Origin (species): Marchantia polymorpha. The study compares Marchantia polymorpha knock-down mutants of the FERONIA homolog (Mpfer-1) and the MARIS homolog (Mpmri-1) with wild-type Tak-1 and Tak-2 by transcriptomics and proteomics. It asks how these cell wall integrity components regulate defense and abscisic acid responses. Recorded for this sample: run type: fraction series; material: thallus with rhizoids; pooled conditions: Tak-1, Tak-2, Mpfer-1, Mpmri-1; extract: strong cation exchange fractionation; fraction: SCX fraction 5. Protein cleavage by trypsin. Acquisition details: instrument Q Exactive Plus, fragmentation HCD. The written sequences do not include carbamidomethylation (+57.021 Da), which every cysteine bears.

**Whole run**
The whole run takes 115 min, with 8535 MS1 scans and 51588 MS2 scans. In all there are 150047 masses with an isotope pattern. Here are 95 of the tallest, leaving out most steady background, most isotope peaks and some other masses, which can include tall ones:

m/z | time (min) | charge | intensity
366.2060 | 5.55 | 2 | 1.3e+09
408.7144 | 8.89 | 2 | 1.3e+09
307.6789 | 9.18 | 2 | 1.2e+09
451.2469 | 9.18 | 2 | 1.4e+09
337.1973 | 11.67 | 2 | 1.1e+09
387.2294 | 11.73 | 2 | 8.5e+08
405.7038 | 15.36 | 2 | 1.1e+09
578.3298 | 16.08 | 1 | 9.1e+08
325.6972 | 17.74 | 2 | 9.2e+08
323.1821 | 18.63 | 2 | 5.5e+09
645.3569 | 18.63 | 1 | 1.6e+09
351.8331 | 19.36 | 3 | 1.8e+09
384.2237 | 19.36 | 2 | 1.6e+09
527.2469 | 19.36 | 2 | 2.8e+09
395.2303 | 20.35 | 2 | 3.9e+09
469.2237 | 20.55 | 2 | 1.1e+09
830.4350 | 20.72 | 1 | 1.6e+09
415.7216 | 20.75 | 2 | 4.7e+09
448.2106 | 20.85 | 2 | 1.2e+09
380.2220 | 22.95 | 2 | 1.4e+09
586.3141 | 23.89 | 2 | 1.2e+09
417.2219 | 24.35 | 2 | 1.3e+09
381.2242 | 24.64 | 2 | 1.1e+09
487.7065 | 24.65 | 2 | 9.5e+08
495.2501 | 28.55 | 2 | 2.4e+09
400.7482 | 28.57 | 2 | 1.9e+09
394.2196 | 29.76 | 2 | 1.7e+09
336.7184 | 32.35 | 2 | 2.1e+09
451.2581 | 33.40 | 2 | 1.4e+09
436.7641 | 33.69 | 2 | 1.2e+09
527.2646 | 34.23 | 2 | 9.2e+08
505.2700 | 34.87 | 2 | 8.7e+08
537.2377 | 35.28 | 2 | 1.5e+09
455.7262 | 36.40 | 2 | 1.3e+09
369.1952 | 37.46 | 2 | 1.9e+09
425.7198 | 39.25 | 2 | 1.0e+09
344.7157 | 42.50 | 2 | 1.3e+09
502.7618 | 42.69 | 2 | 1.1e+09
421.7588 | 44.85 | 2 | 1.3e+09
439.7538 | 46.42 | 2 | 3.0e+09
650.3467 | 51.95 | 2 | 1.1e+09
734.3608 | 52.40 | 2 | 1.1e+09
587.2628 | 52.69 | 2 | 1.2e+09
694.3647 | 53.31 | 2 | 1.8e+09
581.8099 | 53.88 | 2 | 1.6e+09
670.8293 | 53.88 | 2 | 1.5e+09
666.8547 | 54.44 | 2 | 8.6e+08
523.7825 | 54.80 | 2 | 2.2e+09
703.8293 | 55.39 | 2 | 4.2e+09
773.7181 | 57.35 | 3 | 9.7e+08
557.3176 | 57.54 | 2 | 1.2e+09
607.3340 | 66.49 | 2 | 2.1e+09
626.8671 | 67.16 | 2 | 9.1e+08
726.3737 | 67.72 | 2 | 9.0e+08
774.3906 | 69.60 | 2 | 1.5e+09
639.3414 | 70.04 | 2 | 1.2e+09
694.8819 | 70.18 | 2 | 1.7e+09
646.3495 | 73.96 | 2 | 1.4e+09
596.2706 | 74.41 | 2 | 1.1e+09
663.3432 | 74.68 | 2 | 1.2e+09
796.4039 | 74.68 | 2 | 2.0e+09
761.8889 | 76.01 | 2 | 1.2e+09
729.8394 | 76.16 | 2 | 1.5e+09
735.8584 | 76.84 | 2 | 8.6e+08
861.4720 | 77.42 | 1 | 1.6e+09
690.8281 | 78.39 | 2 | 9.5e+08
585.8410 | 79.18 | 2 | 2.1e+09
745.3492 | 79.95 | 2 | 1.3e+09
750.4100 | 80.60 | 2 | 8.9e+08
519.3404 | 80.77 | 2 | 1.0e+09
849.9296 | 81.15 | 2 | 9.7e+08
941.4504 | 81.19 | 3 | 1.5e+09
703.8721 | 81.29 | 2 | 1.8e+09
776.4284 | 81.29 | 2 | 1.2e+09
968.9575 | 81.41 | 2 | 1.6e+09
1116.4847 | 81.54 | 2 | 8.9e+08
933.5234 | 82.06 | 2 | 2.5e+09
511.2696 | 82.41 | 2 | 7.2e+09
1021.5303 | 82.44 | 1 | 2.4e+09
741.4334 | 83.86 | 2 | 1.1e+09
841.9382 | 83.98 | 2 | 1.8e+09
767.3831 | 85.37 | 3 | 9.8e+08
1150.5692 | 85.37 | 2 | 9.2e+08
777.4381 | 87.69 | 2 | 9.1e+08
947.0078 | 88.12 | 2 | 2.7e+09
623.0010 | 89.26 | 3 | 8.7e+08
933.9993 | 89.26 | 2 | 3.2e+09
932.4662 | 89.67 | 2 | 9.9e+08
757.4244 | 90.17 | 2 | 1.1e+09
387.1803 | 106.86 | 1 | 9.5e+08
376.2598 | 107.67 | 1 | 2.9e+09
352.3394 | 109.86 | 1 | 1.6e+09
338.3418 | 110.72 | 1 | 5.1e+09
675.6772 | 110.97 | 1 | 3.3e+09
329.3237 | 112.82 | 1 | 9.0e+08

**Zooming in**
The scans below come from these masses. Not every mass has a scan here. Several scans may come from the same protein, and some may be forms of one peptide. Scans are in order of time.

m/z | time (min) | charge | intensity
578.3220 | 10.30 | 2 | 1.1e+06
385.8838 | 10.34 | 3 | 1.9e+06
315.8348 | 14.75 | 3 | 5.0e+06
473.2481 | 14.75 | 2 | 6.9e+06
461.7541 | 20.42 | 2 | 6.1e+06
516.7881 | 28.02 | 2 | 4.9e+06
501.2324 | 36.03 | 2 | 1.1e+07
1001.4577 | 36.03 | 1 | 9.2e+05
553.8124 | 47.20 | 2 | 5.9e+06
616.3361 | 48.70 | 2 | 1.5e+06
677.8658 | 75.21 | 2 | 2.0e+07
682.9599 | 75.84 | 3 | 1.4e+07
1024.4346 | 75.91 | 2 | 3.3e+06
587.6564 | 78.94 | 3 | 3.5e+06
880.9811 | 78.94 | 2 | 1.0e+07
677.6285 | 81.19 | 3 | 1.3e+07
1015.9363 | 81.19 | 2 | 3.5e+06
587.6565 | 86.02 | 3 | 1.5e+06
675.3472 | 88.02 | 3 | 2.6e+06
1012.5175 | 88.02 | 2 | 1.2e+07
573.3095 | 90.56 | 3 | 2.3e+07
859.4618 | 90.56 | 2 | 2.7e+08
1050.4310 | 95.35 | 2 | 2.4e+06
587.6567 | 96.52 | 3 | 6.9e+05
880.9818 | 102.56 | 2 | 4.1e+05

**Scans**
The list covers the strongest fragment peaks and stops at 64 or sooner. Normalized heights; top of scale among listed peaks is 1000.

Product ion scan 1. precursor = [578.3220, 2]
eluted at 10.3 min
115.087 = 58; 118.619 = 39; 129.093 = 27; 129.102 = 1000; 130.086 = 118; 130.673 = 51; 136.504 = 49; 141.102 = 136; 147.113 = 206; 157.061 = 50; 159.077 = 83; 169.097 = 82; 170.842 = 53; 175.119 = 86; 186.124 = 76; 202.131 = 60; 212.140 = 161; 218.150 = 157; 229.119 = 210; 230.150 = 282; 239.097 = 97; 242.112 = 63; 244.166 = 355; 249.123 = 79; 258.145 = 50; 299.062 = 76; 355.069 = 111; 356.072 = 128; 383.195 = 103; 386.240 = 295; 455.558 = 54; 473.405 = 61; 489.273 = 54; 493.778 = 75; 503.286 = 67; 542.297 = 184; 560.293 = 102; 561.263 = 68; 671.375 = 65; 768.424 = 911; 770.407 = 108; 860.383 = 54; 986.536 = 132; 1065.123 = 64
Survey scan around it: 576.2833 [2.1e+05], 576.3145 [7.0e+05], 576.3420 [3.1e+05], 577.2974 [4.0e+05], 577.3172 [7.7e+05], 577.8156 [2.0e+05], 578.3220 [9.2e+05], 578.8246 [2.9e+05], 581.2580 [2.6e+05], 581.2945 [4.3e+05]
Fragment ions: 129.102 is y1-H2O | 130.086 is y1-NH3 | 147.113 is y1 | 159.077 is b2 | 218.150 is y2 | 242.112 is b3-H2O | 383.195 is int PGVE | 386.240 is y4 | 542.297 is b6 | 671.375 is y7 | 768.424 is y8 | 770.407 is b8
ID: ASTKPGVEPAAK
Match probability: 99%

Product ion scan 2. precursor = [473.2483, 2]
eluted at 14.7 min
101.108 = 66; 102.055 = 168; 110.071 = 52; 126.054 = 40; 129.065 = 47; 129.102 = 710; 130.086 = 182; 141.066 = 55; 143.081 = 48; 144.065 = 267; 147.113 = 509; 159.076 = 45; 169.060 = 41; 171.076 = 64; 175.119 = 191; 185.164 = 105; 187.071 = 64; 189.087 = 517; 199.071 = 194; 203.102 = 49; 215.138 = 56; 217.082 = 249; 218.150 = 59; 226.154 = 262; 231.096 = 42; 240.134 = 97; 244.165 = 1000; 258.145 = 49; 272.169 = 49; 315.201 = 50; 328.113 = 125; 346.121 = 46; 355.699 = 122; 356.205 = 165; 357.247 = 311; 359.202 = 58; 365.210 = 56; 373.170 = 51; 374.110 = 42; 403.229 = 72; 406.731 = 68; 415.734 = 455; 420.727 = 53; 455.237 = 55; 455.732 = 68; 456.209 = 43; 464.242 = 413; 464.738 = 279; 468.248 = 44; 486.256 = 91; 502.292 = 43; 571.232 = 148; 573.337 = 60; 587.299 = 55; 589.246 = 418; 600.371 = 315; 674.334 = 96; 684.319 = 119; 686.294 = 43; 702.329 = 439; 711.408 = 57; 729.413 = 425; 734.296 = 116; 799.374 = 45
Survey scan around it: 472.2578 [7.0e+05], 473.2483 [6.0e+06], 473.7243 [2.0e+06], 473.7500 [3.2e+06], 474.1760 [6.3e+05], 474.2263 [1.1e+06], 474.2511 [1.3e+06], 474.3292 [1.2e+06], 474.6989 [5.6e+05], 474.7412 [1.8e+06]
Fragment ions: 101.108 is immonium K | 102.055 is immonium E | 129.102 is y1-H2O | 130.086 is y1-NH3 | 147.113 is y1 | 189.087 is a2 | 199.071 is b2-H2O | 203.102 is int TE-CO | 217.082 is b2 | 226.154 is y2-H2O | 231.096 is int TE | 240.134 is int EK-H2O | 244.165 is y2 | 258.145 is int EK | 328.113 is b3-H2O | 346.121 is b3 | 356.205 is y6-H2O++ | 357.247 is y3 | 365.210 is y6++ | 373.170 is int EKD | 406.731 is y7-H2O++ | 415.734 is y7++ | 456.209 is b4-H2O | 464.242 is precursor-H2O++ | 464.738 is precursor-NH3++ | 486.256 is int EKDL | 571.232 is b5-H2O | 589.246 is b5 | 600.371 is y5 | 674.334 is a6 | 684.319 is b6-H2O | 702.329 is b6 | 711.408 is y6-H2O | 729.413 is y6 | 799.374 is b7
ID: DTEKDLPK
Match probability: 99%

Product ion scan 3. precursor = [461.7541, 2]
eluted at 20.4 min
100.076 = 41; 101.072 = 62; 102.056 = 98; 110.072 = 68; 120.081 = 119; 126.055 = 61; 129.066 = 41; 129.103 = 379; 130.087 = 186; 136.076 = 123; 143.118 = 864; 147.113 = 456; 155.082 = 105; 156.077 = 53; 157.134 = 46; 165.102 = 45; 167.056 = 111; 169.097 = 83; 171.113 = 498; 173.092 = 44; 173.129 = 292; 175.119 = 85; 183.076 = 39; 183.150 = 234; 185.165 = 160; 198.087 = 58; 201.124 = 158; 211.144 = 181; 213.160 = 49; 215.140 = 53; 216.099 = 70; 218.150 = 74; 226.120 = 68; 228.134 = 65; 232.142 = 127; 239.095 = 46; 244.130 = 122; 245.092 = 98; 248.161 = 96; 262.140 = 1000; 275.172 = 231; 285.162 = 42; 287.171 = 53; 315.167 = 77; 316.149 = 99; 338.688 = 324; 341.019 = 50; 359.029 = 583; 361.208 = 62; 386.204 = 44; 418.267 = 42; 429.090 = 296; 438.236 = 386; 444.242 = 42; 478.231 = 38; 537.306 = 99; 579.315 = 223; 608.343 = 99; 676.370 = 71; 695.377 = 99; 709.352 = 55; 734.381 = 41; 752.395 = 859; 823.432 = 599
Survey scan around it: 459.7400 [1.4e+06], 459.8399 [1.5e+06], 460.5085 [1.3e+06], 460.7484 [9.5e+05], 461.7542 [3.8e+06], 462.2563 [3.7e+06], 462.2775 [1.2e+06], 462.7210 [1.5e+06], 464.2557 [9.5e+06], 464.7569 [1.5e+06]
Fragment ions: 101.072 is int AG-CO | 129.066 is int AG | 129.103 is y1-H2O | 130.087 is y1-NH3 | 136.076 is immonium Y | 143.118 is a2 | 147.113 is y1 | 171.113 is b2 | 198.087 is int AGS-H2O | 201.124 is y2-NH3 | 216.099 is int AGS | 218.150 is y2 | 228.134 is b3 | 275.172 is y3 | 287.171 is a4 | 315.167 is b4 | 386.204 is b5 | 438.236 is y4 | 537.306 is y5 | 608.343 is y6 | 695.377 is y7 | 734.381 is y8-H2O | 752.395 is y8 | 823.432 is y9
ID: VAGSAVYGAK
Match probability: 99%

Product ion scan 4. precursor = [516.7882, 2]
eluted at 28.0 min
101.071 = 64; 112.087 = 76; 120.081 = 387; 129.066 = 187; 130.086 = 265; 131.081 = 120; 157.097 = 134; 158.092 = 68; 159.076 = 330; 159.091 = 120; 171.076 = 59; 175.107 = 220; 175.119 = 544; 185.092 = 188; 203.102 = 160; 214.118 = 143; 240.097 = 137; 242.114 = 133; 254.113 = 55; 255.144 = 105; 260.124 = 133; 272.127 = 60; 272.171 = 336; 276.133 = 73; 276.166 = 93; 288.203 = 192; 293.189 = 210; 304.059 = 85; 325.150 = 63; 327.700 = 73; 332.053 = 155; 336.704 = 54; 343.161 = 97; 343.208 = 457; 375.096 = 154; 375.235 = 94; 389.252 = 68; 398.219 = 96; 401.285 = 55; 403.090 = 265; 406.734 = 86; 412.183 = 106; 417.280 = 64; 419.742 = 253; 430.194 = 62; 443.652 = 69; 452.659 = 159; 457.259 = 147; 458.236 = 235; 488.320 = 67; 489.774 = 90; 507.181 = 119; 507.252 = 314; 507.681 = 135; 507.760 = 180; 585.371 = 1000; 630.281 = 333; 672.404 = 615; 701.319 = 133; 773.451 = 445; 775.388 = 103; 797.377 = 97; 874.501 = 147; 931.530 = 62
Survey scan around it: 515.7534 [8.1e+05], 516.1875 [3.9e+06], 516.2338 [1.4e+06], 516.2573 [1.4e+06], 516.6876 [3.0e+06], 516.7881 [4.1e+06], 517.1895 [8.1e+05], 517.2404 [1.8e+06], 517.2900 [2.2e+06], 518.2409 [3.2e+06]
Fragment ions: 112.087 is immonium R-NH3 | 131.081 is a2 | 158.092 is y1-NH3 | 159.076 is b2 | 175.119 is y1 | 242.114 is b3-H2O | 260.124 is b3 | 276.166 is y2 | 293.189 is y5++ | 327.700 is y6-H2O++ | 336.704 is y6++ | 343.161 is b4-H2O | 375.235 is y3 | 430.194 is b5-H2O | 457.259 is y9-H2O++ | 488.320 is y4 | 585.371 is y5 | 672.404 is y6 | 773.451 is y7 | 874.501 is y8 | 931.530 is y9
ID: TGTTSPIVTR
Match probability: 99%

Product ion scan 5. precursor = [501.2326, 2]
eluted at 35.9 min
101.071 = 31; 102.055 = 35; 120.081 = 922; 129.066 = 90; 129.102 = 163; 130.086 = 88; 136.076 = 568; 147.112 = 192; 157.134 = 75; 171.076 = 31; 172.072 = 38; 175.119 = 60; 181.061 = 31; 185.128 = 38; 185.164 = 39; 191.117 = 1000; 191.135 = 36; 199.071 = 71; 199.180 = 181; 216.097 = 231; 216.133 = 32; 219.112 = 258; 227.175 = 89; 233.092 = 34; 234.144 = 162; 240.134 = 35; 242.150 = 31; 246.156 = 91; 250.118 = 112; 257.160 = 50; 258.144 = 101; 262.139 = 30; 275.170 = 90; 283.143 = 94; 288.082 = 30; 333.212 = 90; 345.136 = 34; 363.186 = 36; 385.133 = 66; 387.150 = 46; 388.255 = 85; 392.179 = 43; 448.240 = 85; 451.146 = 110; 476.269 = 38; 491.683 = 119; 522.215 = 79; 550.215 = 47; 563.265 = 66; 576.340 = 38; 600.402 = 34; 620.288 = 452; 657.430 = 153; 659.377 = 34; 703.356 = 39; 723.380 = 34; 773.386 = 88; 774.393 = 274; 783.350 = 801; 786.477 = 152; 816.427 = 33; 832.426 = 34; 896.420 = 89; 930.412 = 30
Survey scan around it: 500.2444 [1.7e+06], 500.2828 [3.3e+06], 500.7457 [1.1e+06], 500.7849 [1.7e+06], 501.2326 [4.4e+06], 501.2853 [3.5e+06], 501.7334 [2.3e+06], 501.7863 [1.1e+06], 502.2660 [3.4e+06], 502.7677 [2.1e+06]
Fragment ions: 120.081 is immonium F | 129.102 is y1-H2O | 130.086 is y1-NH3 | 136.076 is immonium Y | 147.112 is y1 | 191.117 is a2 | 216.133 is y2-H2O | 219.112 is b2 | 234.144 is y2 | 288.082 is int GDD | 333.212 is y3 | 387.150 is int GDDV | 392.179 is y7++ | 448.240 is y4 | 451.146 is int YGDD | 563.265 is y5 | 620.288 is y6 | 783.350 is y7 | 930.412 is y8
ID: AFYGDDVSK
Match probability: 99%

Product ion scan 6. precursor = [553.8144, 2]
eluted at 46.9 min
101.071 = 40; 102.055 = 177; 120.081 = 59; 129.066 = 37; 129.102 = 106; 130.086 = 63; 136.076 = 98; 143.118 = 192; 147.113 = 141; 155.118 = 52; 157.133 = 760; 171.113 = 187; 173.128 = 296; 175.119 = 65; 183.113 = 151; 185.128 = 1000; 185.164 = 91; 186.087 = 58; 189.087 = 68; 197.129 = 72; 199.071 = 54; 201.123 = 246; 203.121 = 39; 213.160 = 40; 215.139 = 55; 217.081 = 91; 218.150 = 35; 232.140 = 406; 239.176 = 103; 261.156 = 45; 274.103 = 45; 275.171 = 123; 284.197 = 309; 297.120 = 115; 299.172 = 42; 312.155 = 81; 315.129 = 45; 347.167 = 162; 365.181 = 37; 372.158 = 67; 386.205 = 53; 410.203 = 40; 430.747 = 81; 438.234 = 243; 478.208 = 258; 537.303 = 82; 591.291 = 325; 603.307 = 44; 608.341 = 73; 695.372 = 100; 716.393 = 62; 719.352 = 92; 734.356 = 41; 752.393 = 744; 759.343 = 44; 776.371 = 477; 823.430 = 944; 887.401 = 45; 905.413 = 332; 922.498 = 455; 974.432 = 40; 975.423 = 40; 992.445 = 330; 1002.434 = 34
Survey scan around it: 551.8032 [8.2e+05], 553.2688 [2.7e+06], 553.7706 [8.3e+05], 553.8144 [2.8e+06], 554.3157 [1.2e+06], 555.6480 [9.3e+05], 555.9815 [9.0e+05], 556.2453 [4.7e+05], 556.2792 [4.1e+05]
Relative to scan 3, this peptide measures about 184.12 Da heavier. Recurring here: that scan's y2, y3, y4, y5, y6, y7, y8 and y9.
Fragment ions: 101.071 is int AG-CO | 129.066 is int AG | 129.102 is y1-H2O | 130.086 is y1-NH3 | 136.076 is immonium Y | 143.118 is int VA-CO | 147.113 is y1 | 157.133 is a2 | 171.113 is int VA | 185.128 is b2 | 185.164 is int LV-CO | 201.123 is y2-NH3 | 213.160 is int LV | 218.150 is y2 | 275.171 is y3 | 284.197 is b3 | 438.234 is y4 | 537.303 is y5 | 608.341 is y6 | 695.372 is y7 | 752.393 is y8 | 823.430 is y9 | 922.498 is y10
ID: ALVAGSAVYGAK
Match probability: 99%

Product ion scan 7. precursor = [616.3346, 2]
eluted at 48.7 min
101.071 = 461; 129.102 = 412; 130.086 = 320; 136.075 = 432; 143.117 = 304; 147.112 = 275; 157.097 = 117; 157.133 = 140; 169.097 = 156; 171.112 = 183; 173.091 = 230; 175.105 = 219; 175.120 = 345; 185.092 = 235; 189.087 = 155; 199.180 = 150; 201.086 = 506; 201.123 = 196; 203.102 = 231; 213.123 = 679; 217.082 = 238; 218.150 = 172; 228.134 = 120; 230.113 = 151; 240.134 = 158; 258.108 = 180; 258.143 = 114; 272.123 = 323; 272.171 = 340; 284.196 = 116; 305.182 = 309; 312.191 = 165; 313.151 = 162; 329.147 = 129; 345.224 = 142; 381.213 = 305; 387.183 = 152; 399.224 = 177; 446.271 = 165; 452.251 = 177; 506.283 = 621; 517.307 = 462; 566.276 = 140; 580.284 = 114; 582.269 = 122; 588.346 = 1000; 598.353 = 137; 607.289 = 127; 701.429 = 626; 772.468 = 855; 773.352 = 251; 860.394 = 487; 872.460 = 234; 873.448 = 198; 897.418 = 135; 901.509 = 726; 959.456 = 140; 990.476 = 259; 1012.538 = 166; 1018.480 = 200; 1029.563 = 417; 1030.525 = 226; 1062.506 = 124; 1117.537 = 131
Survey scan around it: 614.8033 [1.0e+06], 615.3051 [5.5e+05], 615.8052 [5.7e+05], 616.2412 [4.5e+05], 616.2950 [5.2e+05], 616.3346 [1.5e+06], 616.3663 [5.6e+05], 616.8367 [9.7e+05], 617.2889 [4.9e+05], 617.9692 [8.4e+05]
Fragment ions: 101.071 is immonium Q | 175.105 is a2 | 175.120 is y1 | 185.092 is b2-H2O | 203.102 is b2 | 230.113 is int ATG | 313.151 is b3-H2O | 329.147 is int QEA | 345.224 is y3 | 446.271 is y4 | 506.283 is y10-H2O++ | 517.307 is y5 | 588.346 is y6 | 701.429 is y7 | 772.468 is y8 | 901.509 is y9 | 1012.538 is y10-NH3 | 1029.563 is y10
ID: TTQEALAATGIR
Match probability: 99%
Apparently also in the isolation window: AEAVSPGEWER (2+), giving 201.086 is b2 | 272.123 is b3 | 773.352 is y6 | 860.394 is y7 | 959.456 is y8

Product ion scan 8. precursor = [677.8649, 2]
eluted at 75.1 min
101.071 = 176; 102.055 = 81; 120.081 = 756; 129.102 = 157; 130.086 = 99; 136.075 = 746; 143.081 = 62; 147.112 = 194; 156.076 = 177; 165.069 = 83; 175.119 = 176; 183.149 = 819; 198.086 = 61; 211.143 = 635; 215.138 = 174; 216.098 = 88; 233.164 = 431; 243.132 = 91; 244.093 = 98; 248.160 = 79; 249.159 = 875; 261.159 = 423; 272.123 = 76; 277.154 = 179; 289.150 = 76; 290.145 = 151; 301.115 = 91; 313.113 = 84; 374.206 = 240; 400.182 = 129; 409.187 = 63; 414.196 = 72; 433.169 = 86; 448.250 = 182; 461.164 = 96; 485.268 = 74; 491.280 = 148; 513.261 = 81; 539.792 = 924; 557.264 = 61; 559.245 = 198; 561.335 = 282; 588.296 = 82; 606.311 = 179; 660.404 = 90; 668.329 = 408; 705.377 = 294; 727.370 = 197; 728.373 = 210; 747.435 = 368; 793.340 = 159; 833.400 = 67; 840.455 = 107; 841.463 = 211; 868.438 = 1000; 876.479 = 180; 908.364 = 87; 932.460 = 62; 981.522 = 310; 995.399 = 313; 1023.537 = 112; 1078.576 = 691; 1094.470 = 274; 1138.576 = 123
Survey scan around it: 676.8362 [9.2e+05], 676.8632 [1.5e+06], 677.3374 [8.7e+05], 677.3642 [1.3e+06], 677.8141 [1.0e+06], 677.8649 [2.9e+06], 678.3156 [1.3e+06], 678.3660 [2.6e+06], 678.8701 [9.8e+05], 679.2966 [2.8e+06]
Fragment ions: 129.102 is y1-H2O | 130.086 is y1-NH3 | 136.075 is immonium Y | 147.112 is y1 | 249.159 is a2 | 277.154 is b2 | 374.206 is b3 | 491.280 is y5 | 539.792 is y10++ | 588.296 is y6-H2O | 606.311 is y6 | 705.377 is y7 | 868.438 is y8 | 981.522 is y9 | 1078.576 is y10
ID: YIPLYVDSSAVK
Match probability: 99%

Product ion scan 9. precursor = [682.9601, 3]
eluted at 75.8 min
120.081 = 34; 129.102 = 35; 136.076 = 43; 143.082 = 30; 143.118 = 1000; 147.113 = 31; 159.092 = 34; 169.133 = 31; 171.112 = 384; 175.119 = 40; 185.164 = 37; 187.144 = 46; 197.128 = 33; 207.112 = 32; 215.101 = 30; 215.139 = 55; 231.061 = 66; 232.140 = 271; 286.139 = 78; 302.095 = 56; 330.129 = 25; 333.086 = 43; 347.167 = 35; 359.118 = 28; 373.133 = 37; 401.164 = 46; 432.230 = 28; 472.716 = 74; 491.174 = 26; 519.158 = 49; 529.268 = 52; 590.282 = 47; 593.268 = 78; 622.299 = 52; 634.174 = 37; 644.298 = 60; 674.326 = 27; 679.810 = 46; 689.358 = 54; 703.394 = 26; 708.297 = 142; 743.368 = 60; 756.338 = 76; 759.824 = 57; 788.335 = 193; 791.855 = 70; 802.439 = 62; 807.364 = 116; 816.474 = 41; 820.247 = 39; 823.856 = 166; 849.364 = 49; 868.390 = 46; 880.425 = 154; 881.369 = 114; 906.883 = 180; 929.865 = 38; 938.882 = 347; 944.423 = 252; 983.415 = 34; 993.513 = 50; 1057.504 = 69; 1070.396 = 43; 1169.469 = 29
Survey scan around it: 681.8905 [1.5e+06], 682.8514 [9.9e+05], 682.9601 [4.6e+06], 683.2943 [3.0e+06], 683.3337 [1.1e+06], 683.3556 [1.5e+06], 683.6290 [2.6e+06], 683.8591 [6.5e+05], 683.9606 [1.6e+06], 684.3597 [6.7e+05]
Fragment ions: 143.118 is a2 | 159.092 is immonium W | 171.112 is b2 | 175.119 is y1 | 215.101 is int VD | 231.061 is int DD | 232.140 is y2 | 286.139 is b3 | 302.095 is int DDA | 330.129 is int VDD | 333.086 is int GCD | 347.167 is y3 | 359.118 is int DDAG | 401.164 is b4 | 472.716 is y8++ | 529.268 is y5-CH4SO | 593.268 is y5 | 622.299 is y10++ | 644.298 is y6-CH4SO | 679.810 is y11++ | 708.297 is y6 | 743.368 is y7-CH4SO | 756.338 is y13-CH4SO++ | 759.824 is y12++ | 788.335 is y13++ | 791.855 is y14-CH4SO++ | 807.364 is y7 | 823.856 is y14++ | 849.364 is y15-CH4SO++ | 880.425 is y8-CH4SO | 881.369 is y15++ | 906.883 is y16-CH4SO++ | 938.882 is y16++ | 944.423 is y8 | 993.513 is y9-CH4SO | 1057.504 is y9
ID: AVDDAGCDWIHVDVM[+15.9949]DGR
Match probability: 99%

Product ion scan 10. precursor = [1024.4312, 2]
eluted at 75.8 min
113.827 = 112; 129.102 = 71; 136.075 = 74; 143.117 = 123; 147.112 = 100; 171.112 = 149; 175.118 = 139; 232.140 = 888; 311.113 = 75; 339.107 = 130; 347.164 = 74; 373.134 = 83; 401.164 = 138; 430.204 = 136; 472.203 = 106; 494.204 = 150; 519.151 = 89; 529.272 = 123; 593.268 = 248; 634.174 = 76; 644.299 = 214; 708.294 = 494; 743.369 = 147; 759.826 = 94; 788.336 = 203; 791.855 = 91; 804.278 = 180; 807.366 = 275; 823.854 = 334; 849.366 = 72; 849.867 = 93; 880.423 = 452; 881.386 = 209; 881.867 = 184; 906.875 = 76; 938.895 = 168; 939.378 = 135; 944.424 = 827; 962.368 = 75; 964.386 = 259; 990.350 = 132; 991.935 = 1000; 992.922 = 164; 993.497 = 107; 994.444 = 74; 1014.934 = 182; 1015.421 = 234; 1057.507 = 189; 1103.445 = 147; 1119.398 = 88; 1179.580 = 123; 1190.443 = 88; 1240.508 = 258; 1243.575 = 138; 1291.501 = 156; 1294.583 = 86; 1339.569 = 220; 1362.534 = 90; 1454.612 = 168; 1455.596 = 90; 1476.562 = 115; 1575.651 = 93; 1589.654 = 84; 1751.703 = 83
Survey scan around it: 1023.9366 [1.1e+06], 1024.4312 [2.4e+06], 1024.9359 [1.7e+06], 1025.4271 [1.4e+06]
Fragment ions: 143.117 is a2 | 171.112 is b2 | 175.118 is y1 | 232.140 is y2 | 347.164 is y3 | 401.164 is b4 | 430.204 is y4-CH4SO | 472.203 is b5 | 494.204 is y4 | 529.272 is y5-CH4SO | 593.268 is y5 | 644.299 is y6-CH4SO | 708.294 is y6 | 743.369 is y7-CH4SO | 759.826 is y12++ | 788.336 is y13++ | 791.855 is y14-CH4SO++ | 804.278 is b8 | 807.366 is y7 | 823.854 is y14++ | 880.423 is y8-CH4SO | 938.895 is y16++ | 944.424 is y8 | 962.368 is a9 | 990.350 is b9 | 991.935 is precursor-CH4SO++ | 1014.934 is precursor-H2O++ | 1015.421 is precursor-NH3++ | 1057.507 is y9 | 1103.445 is b10 | 1179.580 is y10-CH4SO | 1240.508 is b11 | 1243.575 is y10 | 1339.569 is b12 | 1454.612 is b13 | 1575.651 is y13
ID: AVDDAGCDWIHVDVM[+15.9949]DGR picked at isotope +1
Match probability: 90%

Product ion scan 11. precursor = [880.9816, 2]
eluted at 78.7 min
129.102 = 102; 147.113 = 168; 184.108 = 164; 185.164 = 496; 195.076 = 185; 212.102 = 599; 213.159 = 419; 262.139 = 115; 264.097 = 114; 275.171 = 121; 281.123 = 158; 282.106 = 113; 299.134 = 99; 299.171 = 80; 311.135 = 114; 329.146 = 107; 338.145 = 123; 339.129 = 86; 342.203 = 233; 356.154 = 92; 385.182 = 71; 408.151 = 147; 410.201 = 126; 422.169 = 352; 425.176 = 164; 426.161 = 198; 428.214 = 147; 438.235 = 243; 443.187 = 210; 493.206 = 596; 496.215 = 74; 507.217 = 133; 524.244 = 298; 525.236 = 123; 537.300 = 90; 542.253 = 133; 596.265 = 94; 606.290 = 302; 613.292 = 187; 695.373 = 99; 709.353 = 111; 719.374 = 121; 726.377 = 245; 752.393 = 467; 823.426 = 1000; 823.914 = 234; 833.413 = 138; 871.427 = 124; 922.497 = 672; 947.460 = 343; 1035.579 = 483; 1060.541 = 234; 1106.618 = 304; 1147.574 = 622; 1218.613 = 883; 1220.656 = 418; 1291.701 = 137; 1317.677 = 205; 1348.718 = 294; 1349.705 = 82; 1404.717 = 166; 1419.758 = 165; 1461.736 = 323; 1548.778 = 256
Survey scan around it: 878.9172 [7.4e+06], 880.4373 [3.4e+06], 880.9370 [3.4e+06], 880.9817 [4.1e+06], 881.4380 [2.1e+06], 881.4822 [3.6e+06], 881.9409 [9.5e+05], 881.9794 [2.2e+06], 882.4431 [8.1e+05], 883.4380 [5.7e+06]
Compared with scan 6, the neutral mass is about 654.33 Da heavier. The peaks in common include that scan's y1, y3, y4, y5, y7, y8, y9 and y10.
Fragment ions: 129.102 is y1-H2O | 147.113 is y1 | 185.164 is a2 | 213.159 is b2 | 275.171 is y3 | 299.171 is int NAL | 329.146 is int EAGA | 342.203 is b3 | 438.235 is y4 | 537.300 is y5 | 695.373 is y7 | 709.353 is b8-NH3 | 726.377 is b8 | 752.393 is y8 | 823.426 is y9 | 922.497 is y10 | 1035.579 is y11 | 1106.618 is y12 | 1220.656 is y13 | 1291.701 is y14 | 1348.718 is y15 | 1419.758 is y16
ID: VIEAGANALVAGSAVYGAK
Match probability: 99%

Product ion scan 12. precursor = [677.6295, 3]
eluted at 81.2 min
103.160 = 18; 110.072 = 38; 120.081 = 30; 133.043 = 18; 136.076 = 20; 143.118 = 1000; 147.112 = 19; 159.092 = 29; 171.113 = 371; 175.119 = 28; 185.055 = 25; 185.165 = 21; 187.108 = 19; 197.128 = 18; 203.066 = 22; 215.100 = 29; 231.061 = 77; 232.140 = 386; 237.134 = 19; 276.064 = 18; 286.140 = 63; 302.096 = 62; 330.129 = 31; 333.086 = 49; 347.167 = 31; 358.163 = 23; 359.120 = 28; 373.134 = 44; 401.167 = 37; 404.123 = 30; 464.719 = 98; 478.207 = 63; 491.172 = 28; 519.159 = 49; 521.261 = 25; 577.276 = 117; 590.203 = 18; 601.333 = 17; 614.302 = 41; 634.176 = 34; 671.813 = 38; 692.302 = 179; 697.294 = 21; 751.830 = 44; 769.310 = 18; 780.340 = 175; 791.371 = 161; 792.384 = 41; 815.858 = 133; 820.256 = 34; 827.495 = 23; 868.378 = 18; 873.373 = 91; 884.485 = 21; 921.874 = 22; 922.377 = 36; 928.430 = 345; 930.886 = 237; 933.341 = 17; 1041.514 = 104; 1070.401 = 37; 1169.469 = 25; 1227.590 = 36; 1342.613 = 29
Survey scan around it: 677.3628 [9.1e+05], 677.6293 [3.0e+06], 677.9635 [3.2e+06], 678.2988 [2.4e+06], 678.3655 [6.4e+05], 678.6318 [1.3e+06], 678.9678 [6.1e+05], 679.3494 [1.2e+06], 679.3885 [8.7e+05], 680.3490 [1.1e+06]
Compared with scan 9, this peptide measures about 15.99 Da lighter. Recurring here: scan 9's b2, b3, b4, y1, y2 and y3. Shifted by that mass, divided by the ion's charge: that scan's y5 to 577.276, y6 to 692.302, y7 to 791.371, y8 to 928.430, y8++ to 464.719.
Fragment ions: 110.072 is immonium H | 133.043 is immonium C(cam) | 143.118 is a2 | 159.092 is immonium W | 171.113 is b2 | 175.119 is y1 | 187.108 is int VD-CO | 203.066 is int DD-CO | 215.100 is int VD | 231.061 is int DD | 232.140 is y2 | 237.134 is int HV | 276.064 is int CD | 286.140 is b3 | 302.096 is int DDA | 330.129 is int VDD | 333.086 is int GCD | 347.167 is y3 | 359.120 is int DDAG | 401.167 is b4 | 404.123 is int DAGC | 464.719 is y8++ | 478.207 is y4 | 521.261 is y9++ | 577.276 is y5 | 614.302 is y10++ | 671.813 is y11++ | 692.302 is y6 | 751.830 is y12++ | 780.340 is y13++ | 791.371 is y7 | 815.858 is y14++ | 873.373 is y15++ | 921.874 is y16-H2O++ | 922.377 is y16-NH3++ | 928.430 is y8 | 930.886 is y16++ | 1041.514 is y9 | 1227.590 is y10 | 1342.613 is y11
ID: AVDDAGCDWIHVDVMDGR
Match probability: 99%

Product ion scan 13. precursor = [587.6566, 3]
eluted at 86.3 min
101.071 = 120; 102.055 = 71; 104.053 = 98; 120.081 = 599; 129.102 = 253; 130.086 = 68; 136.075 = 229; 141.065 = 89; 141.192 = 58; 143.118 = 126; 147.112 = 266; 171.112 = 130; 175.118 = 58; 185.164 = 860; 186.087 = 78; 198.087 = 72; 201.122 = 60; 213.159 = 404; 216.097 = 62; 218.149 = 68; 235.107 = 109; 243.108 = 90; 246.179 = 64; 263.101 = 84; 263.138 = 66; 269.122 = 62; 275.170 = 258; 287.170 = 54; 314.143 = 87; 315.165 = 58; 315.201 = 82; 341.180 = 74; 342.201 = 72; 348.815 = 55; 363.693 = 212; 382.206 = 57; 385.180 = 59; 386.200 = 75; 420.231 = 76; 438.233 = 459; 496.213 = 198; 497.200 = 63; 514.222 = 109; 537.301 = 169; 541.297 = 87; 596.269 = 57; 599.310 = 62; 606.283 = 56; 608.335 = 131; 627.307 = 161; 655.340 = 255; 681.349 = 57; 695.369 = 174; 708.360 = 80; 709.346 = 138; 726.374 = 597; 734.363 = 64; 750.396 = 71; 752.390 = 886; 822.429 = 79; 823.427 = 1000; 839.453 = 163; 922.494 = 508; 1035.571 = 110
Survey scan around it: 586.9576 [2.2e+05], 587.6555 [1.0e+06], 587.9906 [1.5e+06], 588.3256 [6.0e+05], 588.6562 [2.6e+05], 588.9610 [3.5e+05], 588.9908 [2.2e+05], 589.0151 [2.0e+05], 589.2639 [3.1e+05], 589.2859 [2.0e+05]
The same neutral mass as scan 11, in a different charge state, but 8 min later. Shared peaks include that scan's y3, y4, y5, y7, y8, y9, y10 and y11.
Fragment ions: 102.055 is immonium E | 129.102 is y1-H2O | 130.086 is y1-NH3 | 136.075 is immonium Y | 143.118 is int VA-CO | 147.112 is y1 | 171.112 is int VA | 185.164 is a2 | 186.087 is int AN | 198.087 is int AGS-H2O | 201.122 is y2-NH3 | 213.159 is b2 | 216.097 is int AGS | 218.149 is y2 | 243.108 is int GAN | 263.138 is int VY | 275.170 is y3 | 314.143 is int AGAN | 315.165 is int VAGS | 342.201 is b3 | 438.233 is y4 | 537.301 is y5 | 541.297 is b6 | 608.335 is y6 | 655.340 is b7 | 695.369 is y7 | 708.360 is b8-H2O | 709.346 is b8-NH3 | 726.374 is b8 | 752.390 is y8 | 822.429 is b9-NH3 | 823.427 is y9 | 839.453 is b9 | 922.494 is y10 | 1035.571 is y11
ID: VIEAGANALVAGSAVYGAK
Match probability: 99%

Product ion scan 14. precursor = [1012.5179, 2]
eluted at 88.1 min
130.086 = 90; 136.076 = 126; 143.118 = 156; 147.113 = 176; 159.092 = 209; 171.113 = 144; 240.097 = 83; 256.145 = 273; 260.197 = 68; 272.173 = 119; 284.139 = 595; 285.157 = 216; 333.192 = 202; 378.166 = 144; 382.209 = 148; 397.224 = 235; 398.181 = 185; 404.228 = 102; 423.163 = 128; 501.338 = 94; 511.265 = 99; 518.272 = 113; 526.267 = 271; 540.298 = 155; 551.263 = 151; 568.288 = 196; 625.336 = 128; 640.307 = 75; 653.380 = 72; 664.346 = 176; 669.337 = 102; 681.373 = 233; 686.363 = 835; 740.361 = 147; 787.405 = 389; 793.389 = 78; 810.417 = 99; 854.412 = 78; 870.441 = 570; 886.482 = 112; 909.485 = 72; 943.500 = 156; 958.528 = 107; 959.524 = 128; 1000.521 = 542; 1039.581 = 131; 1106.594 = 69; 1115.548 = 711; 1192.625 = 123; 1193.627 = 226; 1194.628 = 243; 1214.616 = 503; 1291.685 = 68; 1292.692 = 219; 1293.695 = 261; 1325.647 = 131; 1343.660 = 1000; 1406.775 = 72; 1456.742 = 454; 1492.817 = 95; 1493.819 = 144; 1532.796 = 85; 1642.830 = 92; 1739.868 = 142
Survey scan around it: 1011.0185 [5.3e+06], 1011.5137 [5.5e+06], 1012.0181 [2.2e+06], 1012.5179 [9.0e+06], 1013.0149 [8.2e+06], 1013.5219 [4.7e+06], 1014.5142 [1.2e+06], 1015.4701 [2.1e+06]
Fragment ions: 130.086 is y1-NH3 | 143.118 is a2 | 147.113 is y1 | 159.092 is immonium W | 171.113 is b2 | 256.145 is int PW-CO | 284.139 is int PW | 285.157 is b3 | 333.192 is y2 | 382.209 is b4 | 397.224 is int PWI | 398.181 is int NPW | 404.228 is y3 | 511.265 is int INPW | 518.272 is y4 | 526.267 is int PWIE | 551.263 is b5-NH3 | 568.288 is b5 | 625.336 is int PWIEV | 653.380 is a6 | 664.346 is b6-NH3 | 669.337 is y6-NH3 | 681.373 is b6 | 686.363 is y6 | 740.361 is int PWIEVD | 787.405 is y7 | 793.389 is b7-NH3 | 810.417 is b7 | 870.441 is y16++ | 886.482 is y8 | 909.485 is b8 | 943.500 is y9 | 1000.521 is y10 | 1115.548 is y11 | 1214.616 is y12 | 1325.647 is y13-H2O | 1343.660 is y13 | 1456.742 is y14 | 1642.830 is y15 | 1739.868 is y16
ID: GINPWIEVDGGVTPANAWK
Match probability: 99%

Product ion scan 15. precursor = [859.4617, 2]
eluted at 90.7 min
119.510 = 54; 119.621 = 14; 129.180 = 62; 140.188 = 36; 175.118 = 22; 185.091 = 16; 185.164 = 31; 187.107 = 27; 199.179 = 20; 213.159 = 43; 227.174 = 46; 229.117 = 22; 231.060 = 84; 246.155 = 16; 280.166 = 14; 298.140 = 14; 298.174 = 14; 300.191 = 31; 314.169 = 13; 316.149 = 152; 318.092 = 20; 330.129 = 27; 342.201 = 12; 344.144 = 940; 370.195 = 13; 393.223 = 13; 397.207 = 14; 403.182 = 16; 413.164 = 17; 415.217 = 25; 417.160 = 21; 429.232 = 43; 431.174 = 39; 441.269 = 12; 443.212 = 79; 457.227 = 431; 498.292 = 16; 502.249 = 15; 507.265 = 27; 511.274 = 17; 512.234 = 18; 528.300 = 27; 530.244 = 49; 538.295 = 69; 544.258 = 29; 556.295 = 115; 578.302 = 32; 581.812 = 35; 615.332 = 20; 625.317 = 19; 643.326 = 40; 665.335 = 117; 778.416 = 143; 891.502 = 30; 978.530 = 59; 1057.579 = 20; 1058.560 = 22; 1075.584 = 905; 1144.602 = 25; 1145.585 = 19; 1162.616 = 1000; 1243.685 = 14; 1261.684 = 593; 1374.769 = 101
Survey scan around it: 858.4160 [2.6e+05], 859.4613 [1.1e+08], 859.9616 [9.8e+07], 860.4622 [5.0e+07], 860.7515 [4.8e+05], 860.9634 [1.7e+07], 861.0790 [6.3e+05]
Fragment ions: 175.118 is y1 | 185.091 is int SP | 185.164 is int IV-CO | 187.107 is int VS | 199.179 is int II-CO | 213.159 is int IV | 227.174 is int II | 229.117 is int DI | 231.060 is b2 | 246.155 is y2 | 280.166 is int PSI-H2O | 298.174 is int PSI | 300.191 is int IVS | 316.149 is a3 | 342.201 is int DII | 344.144 is b3 | 393.223 is y3 | 429.232 is a4 | 441.269 is int DIIV | 457.227 is b4 | 498.292 is int PSILS | 507.265 is y4 | 528.300 is a5 | 538.295 is y10++ | 556.295 is b5 | 578.302 is y5 | 581.812 is y11++ | 615.332 is a6 | 625.317 is b6-H2O | 643.326 is b6 | 665.335 is y6 | 778.416 is y7 | 891.502 is y8 | 978.530 is y9 | 1057.579 is y10-H2O | 1058.560 is y10-NH3 | 1075.584 is y10 | 1144.602 is y11-H2O | 1145.585 is y11-NH3 | 1162.616 is y11 | 1243.685 is y12-H2O | 1261.684 is y12 | 1374.769 is y13
ID: DDIIVSPSILSANFAR
Match probability: 99%

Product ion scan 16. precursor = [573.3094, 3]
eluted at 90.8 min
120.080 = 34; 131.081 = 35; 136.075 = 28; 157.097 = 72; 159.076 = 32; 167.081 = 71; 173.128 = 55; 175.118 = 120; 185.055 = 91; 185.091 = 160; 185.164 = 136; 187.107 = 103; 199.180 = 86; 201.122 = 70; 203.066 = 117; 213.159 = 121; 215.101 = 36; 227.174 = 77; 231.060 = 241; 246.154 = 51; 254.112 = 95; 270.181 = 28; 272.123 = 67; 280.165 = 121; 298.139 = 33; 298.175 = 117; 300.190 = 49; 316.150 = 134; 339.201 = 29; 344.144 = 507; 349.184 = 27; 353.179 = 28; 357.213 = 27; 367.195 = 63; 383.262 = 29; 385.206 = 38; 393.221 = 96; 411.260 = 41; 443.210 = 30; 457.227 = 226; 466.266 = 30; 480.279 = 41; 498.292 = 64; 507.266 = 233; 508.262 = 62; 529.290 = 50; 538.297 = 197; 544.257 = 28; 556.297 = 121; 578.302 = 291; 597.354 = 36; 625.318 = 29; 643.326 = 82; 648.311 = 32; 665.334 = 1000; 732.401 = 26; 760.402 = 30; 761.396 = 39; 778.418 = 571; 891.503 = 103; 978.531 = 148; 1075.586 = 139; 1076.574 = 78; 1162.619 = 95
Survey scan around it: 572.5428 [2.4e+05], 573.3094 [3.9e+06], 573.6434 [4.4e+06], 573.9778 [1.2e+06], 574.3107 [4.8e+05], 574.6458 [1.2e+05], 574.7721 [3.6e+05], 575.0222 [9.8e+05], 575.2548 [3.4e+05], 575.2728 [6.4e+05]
Same neutral mass as scan 15, in a different charge state and at about the same time. The peaks in common include that scan's y5, y6, y7, y8, y9, y10, y10++ and y11.
Fragment ions: 120.080 is immonium F | 131.081 is int SA-CO | 157.097 is int SP-CO | 159.076 is int SA | 167.081 is int SP-H2O | 173.128 is int SI-CO | 175.118 is y1 | 185.091 is int SP | 185.164 is int IV-CO | 187.107 is int VS | 199.180 is int II-CO | 201.122 is int SI | 203.066 is a2 | 213.159 is int IV | 227.174 is int II | 231.060 is b2 | 246.154 is y2 | 254.112 is int SPS-H2O | 272.123 is int SPS | 280.165 is int PSI-H2O | 298.175 is int PSI | 300.190 is int IVS | 316.150 is a3 | 344.144 is b3 | 385.206 is int SPSI | 393.221 is y3 | 411.260 is int PSIL | 457.227 is b4 | 498.292 is int PSILS | 507.266 is y4 | 529.290 is y10-H2O++ | 538.297 is y10++ | 556.297 is b5 | 578.302 is y5 | 625.318 is b6-H2O | 643.326 is b6 | 648.311 is y6-NH3 | 665.334 is y6 | 760.402 is y7-H2O | 761.396 is y7-NH3 | 778.418 is y7 | 891.503 is y8 | 978.531 is y9 | 1075.586 is y10 | 1162.619 is y11
ID: DDIIVSPSILSANFAR
Match probability: 99%

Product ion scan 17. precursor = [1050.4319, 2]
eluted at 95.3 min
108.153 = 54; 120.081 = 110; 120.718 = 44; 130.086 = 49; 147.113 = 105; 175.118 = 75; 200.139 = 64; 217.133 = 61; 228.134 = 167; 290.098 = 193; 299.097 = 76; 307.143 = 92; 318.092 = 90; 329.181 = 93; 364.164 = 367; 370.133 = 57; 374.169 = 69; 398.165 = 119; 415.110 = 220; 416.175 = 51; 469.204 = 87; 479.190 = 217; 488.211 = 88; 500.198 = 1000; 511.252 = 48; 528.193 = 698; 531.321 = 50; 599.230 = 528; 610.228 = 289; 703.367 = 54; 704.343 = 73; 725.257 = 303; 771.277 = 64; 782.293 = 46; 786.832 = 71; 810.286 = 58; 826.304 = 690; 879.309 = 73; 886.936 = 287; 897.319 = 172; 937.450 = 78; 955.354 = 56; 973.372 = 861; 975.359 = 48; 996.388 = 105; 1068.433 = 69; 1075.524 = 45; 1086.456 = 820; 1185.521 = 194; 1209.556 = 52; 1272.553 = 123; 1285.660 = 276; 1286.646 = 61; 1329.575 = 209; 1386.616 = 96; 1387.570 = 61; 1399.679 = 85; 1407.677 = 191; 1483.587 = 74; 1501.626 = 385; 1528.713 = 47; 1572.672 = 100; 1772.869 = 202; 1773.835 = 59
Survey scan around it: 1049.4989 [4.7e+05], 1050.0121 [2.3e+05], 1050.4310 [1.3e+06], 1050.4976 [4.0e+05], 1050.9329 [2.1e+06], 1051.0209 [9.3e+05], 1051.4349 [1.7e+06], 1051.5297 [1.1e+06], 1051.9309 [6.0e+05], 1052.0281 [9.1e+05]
Fragment ions: no assignments
ID: no reliable match

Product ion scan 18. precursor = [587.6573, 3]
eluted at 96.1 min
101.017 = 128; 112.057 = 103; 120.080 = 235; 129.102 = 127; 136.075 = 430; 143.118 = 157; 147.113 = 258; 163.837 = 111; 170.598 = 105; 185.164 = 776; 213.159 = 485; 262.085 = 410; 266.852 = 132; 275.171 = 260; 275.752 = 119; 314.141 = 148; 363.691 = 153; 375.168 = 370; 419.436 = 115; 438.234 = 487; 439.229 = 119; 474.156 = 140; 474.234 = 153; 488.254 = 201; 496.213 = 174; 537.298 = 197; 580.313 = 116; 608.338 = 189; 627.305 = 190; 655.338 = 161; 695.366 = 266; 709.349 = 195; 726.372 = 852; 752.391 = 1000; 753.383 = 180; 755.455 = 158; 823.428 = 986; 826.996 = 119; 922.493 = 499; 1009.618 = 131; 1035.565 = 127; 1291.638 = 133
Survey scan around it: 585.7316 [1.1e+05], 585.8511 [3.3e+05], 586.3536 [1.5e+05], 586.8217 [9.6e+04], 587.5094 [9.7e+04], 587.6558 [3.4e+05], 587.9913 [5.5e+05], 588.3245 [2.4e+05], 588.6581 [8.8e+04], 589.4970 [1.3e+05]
The same neutral mass as scan 11, at another charge, but 17 min later. The peaks in common include that scan's y3, y4, y5, y7, y8, y9, y10 and y11.
Fragment ions: 129.102 is y1-H2O | 136.075 is immonium Y | 147.113 is y1 | 185.164 is a2 | 213.159 is b2 | 275.171 is y3 | 438.234 is y4 | 537.298 is y5 | 608.338 is y6 | 655.338 is b7 | 695.366 is y7 | 709.349 is b8-NH3 | 726.372 is b8 | 752.391 is y8 | 823.428 is y9 | 922.493 is y10 | 1035.565 is y11
ID: VIEAGANALVAGSAVYGAK
Match probability: 99%

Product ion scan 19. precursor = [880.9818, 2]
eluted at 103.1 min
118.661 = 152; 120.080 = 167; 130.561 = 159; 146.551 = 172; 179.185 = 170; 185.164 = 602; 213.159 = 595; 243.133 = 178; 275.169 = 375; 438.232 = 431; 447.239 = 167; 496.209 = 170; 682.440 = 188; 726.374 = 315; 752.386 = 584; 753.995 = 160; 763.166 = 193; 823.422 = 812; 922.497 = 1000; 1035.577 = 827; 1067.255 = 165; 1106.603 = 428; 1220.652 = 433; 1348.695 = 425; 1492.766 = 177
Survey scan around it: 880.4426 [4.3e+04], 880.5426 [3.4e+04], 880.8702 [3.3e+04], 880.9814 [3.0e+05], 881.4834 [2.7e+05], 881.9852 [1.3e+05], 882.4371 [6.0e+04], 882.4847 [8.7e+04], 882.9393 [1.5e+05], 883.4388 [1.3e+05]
Same precursor as scan 11, but 24 min later. Shared peaks include scan 11's y4, y8, y9, y10, y11, y12, y13 and y15.
Fragment ions: 185.164 is a2 | 213.159 is b2 | 243.133 is int IE | 275.169 is y3 | 438.232 is y4 | 726.374 is b8 | 752.386 is y8 | 823.422 is y9 | 922.497 is y10 | 1035.577 is y11 | 1106.603 is y12 | 1220.652 is y13 | 1348.695 is y15
ID: VIEAGANALVAGSAVYGAK
Match probability: 99%

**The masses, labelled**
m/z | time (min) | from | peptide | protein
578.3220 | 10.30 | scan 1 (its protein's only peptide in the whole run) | ASTKPGVEPAAK | MBD domain-containing protein (A0A176WK12) (rests on one peptide)
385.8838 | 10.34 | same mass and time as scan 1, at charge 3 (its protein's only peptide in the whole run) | ASTKPGVEPAAK | MBD domain-containing protein (A0A176WK12) (rests on one peptide)
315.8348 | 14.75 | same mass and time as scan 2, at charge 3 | DTEKDLPK | aldehyde dehydrogenase (NAD(+)) (A0A176VR80)
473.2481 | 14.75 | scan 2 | DTEKDLPK | aldehyde dehydrogenase (NAD(+)) (A0A176VR80)
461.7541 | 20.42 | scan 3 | VAGSAVYGAK | ribulose-phosphate 3-epimerase (A0A176WRD6)
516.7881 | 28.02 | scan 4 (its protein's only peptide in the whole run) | TGTTSPIVTR | Calcineurin-like phosphoesterase domain-containing protein (A0A176W1L5) (rests on one peptide)
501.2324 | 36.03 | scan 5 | AFYGDDVSK | aldehyde dehydrogenase (NAD(+)) (A0A176VR80)
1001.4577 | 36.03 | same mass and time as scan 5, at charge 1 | AFYGDDVSK | aldehyde dehydrogenase (NAD(+)) (A0A176VR80)
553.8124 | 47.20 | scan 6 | ALVAGSAVYGAK | ribulose-phosphate 3-epimerase (A0A176WRD6)
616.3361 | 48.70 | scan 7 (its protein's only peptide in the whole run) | TTQEALAATGIR | HTH OST-type domain-containing protein (A0A176VIK3) (rests on one peptide)
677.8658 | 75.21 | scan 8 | YIPLYVDSSAVK | aldehyde dehydrogenase (NAD(+)) (A0A176VR80)
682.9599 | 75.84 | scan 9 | AVDDAGCDWIHVDVM[+15.9949]DGR | ribulose-phosphate 3-epimerase (A0A176WRD6)
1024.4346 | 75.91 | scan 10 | AVDDAGCDWIHVDVM[+15.9949]DGR picked at isotope +1 | ribulose-phosphate 3-epimerase (A0A176WRD6)
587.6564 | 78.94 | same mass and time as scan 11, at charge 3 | VIEAGANALVAGSAVYGAK | ribulose-phosphate 3-epimerase (A0A176WRD6)
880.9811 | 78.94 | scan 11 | VIEAGANALVAGSAVYGAK | ribulose-phosphate 3-epimerase (A0A176WRD6)
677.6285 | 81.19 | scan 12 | AVDDAGCDWIHVDVMDGR | ribulose-phosphate 3-epimerase (A0A176WRD6)
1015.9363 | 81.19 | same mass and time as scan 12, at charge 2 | AVDDAGCDWIHVDVMDGR | ribulose-phosphate 3-epimerase (A0A176WRD6)
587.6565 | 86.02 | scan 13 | VIEAGANALVAGSAVYGAK | ribulose-phosphate 3-epimerase (A0A176WRD6)
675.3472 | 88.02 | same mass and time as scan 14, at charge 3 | GINPWIEVDGGVTPANAWK | ribulose-phosphate 3-epimerase (A0A176WRD6)
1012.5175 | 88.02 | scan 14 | GINPWIEVDGGVTPANAWK | ribulose-phosphate 3-epimerase (A0A176WRD6)
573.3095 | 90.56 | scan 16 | DDIIVSPSILSANFAR | ribulose-phosphate 3-epimerase (A0A176WRD6)
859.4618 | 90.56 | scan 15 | DDIIVSPSILSANFAR | ribulose-phosphate 3-epimerase (A0A176WRD6)
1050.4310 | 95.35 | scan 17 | not assigned | -
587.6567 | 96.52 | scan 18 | VIEAGANALVAGSAVYGAK | ribulose-phosphate 3-epimerase (A0A176WRD6)
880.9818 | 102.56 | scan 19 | VIEAGANALVAGSAVYGAK | ribulose-phosphate 3-epimerase (A0A176WRD6)

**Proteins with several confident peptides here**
- Scans 2, 5 and 8: 3 peptides of aldehyde dehydrogenase (NAD(+)) (AXG93_4697s1420, A0A176VR80). These scans cover residues 246-253, 326-337 and 444-452 of its 648 residues.
- Scans 3, 6, 9, 10, 11, 12, 13, 14, 15, 16, 18 and 19: 6 peptides of ribulose-phosphate 3-epimerase (AXG93_763s1190, A0A176WRD6). These scans cover residues 245-260, 267-284 and 413-450 of its 470 residues.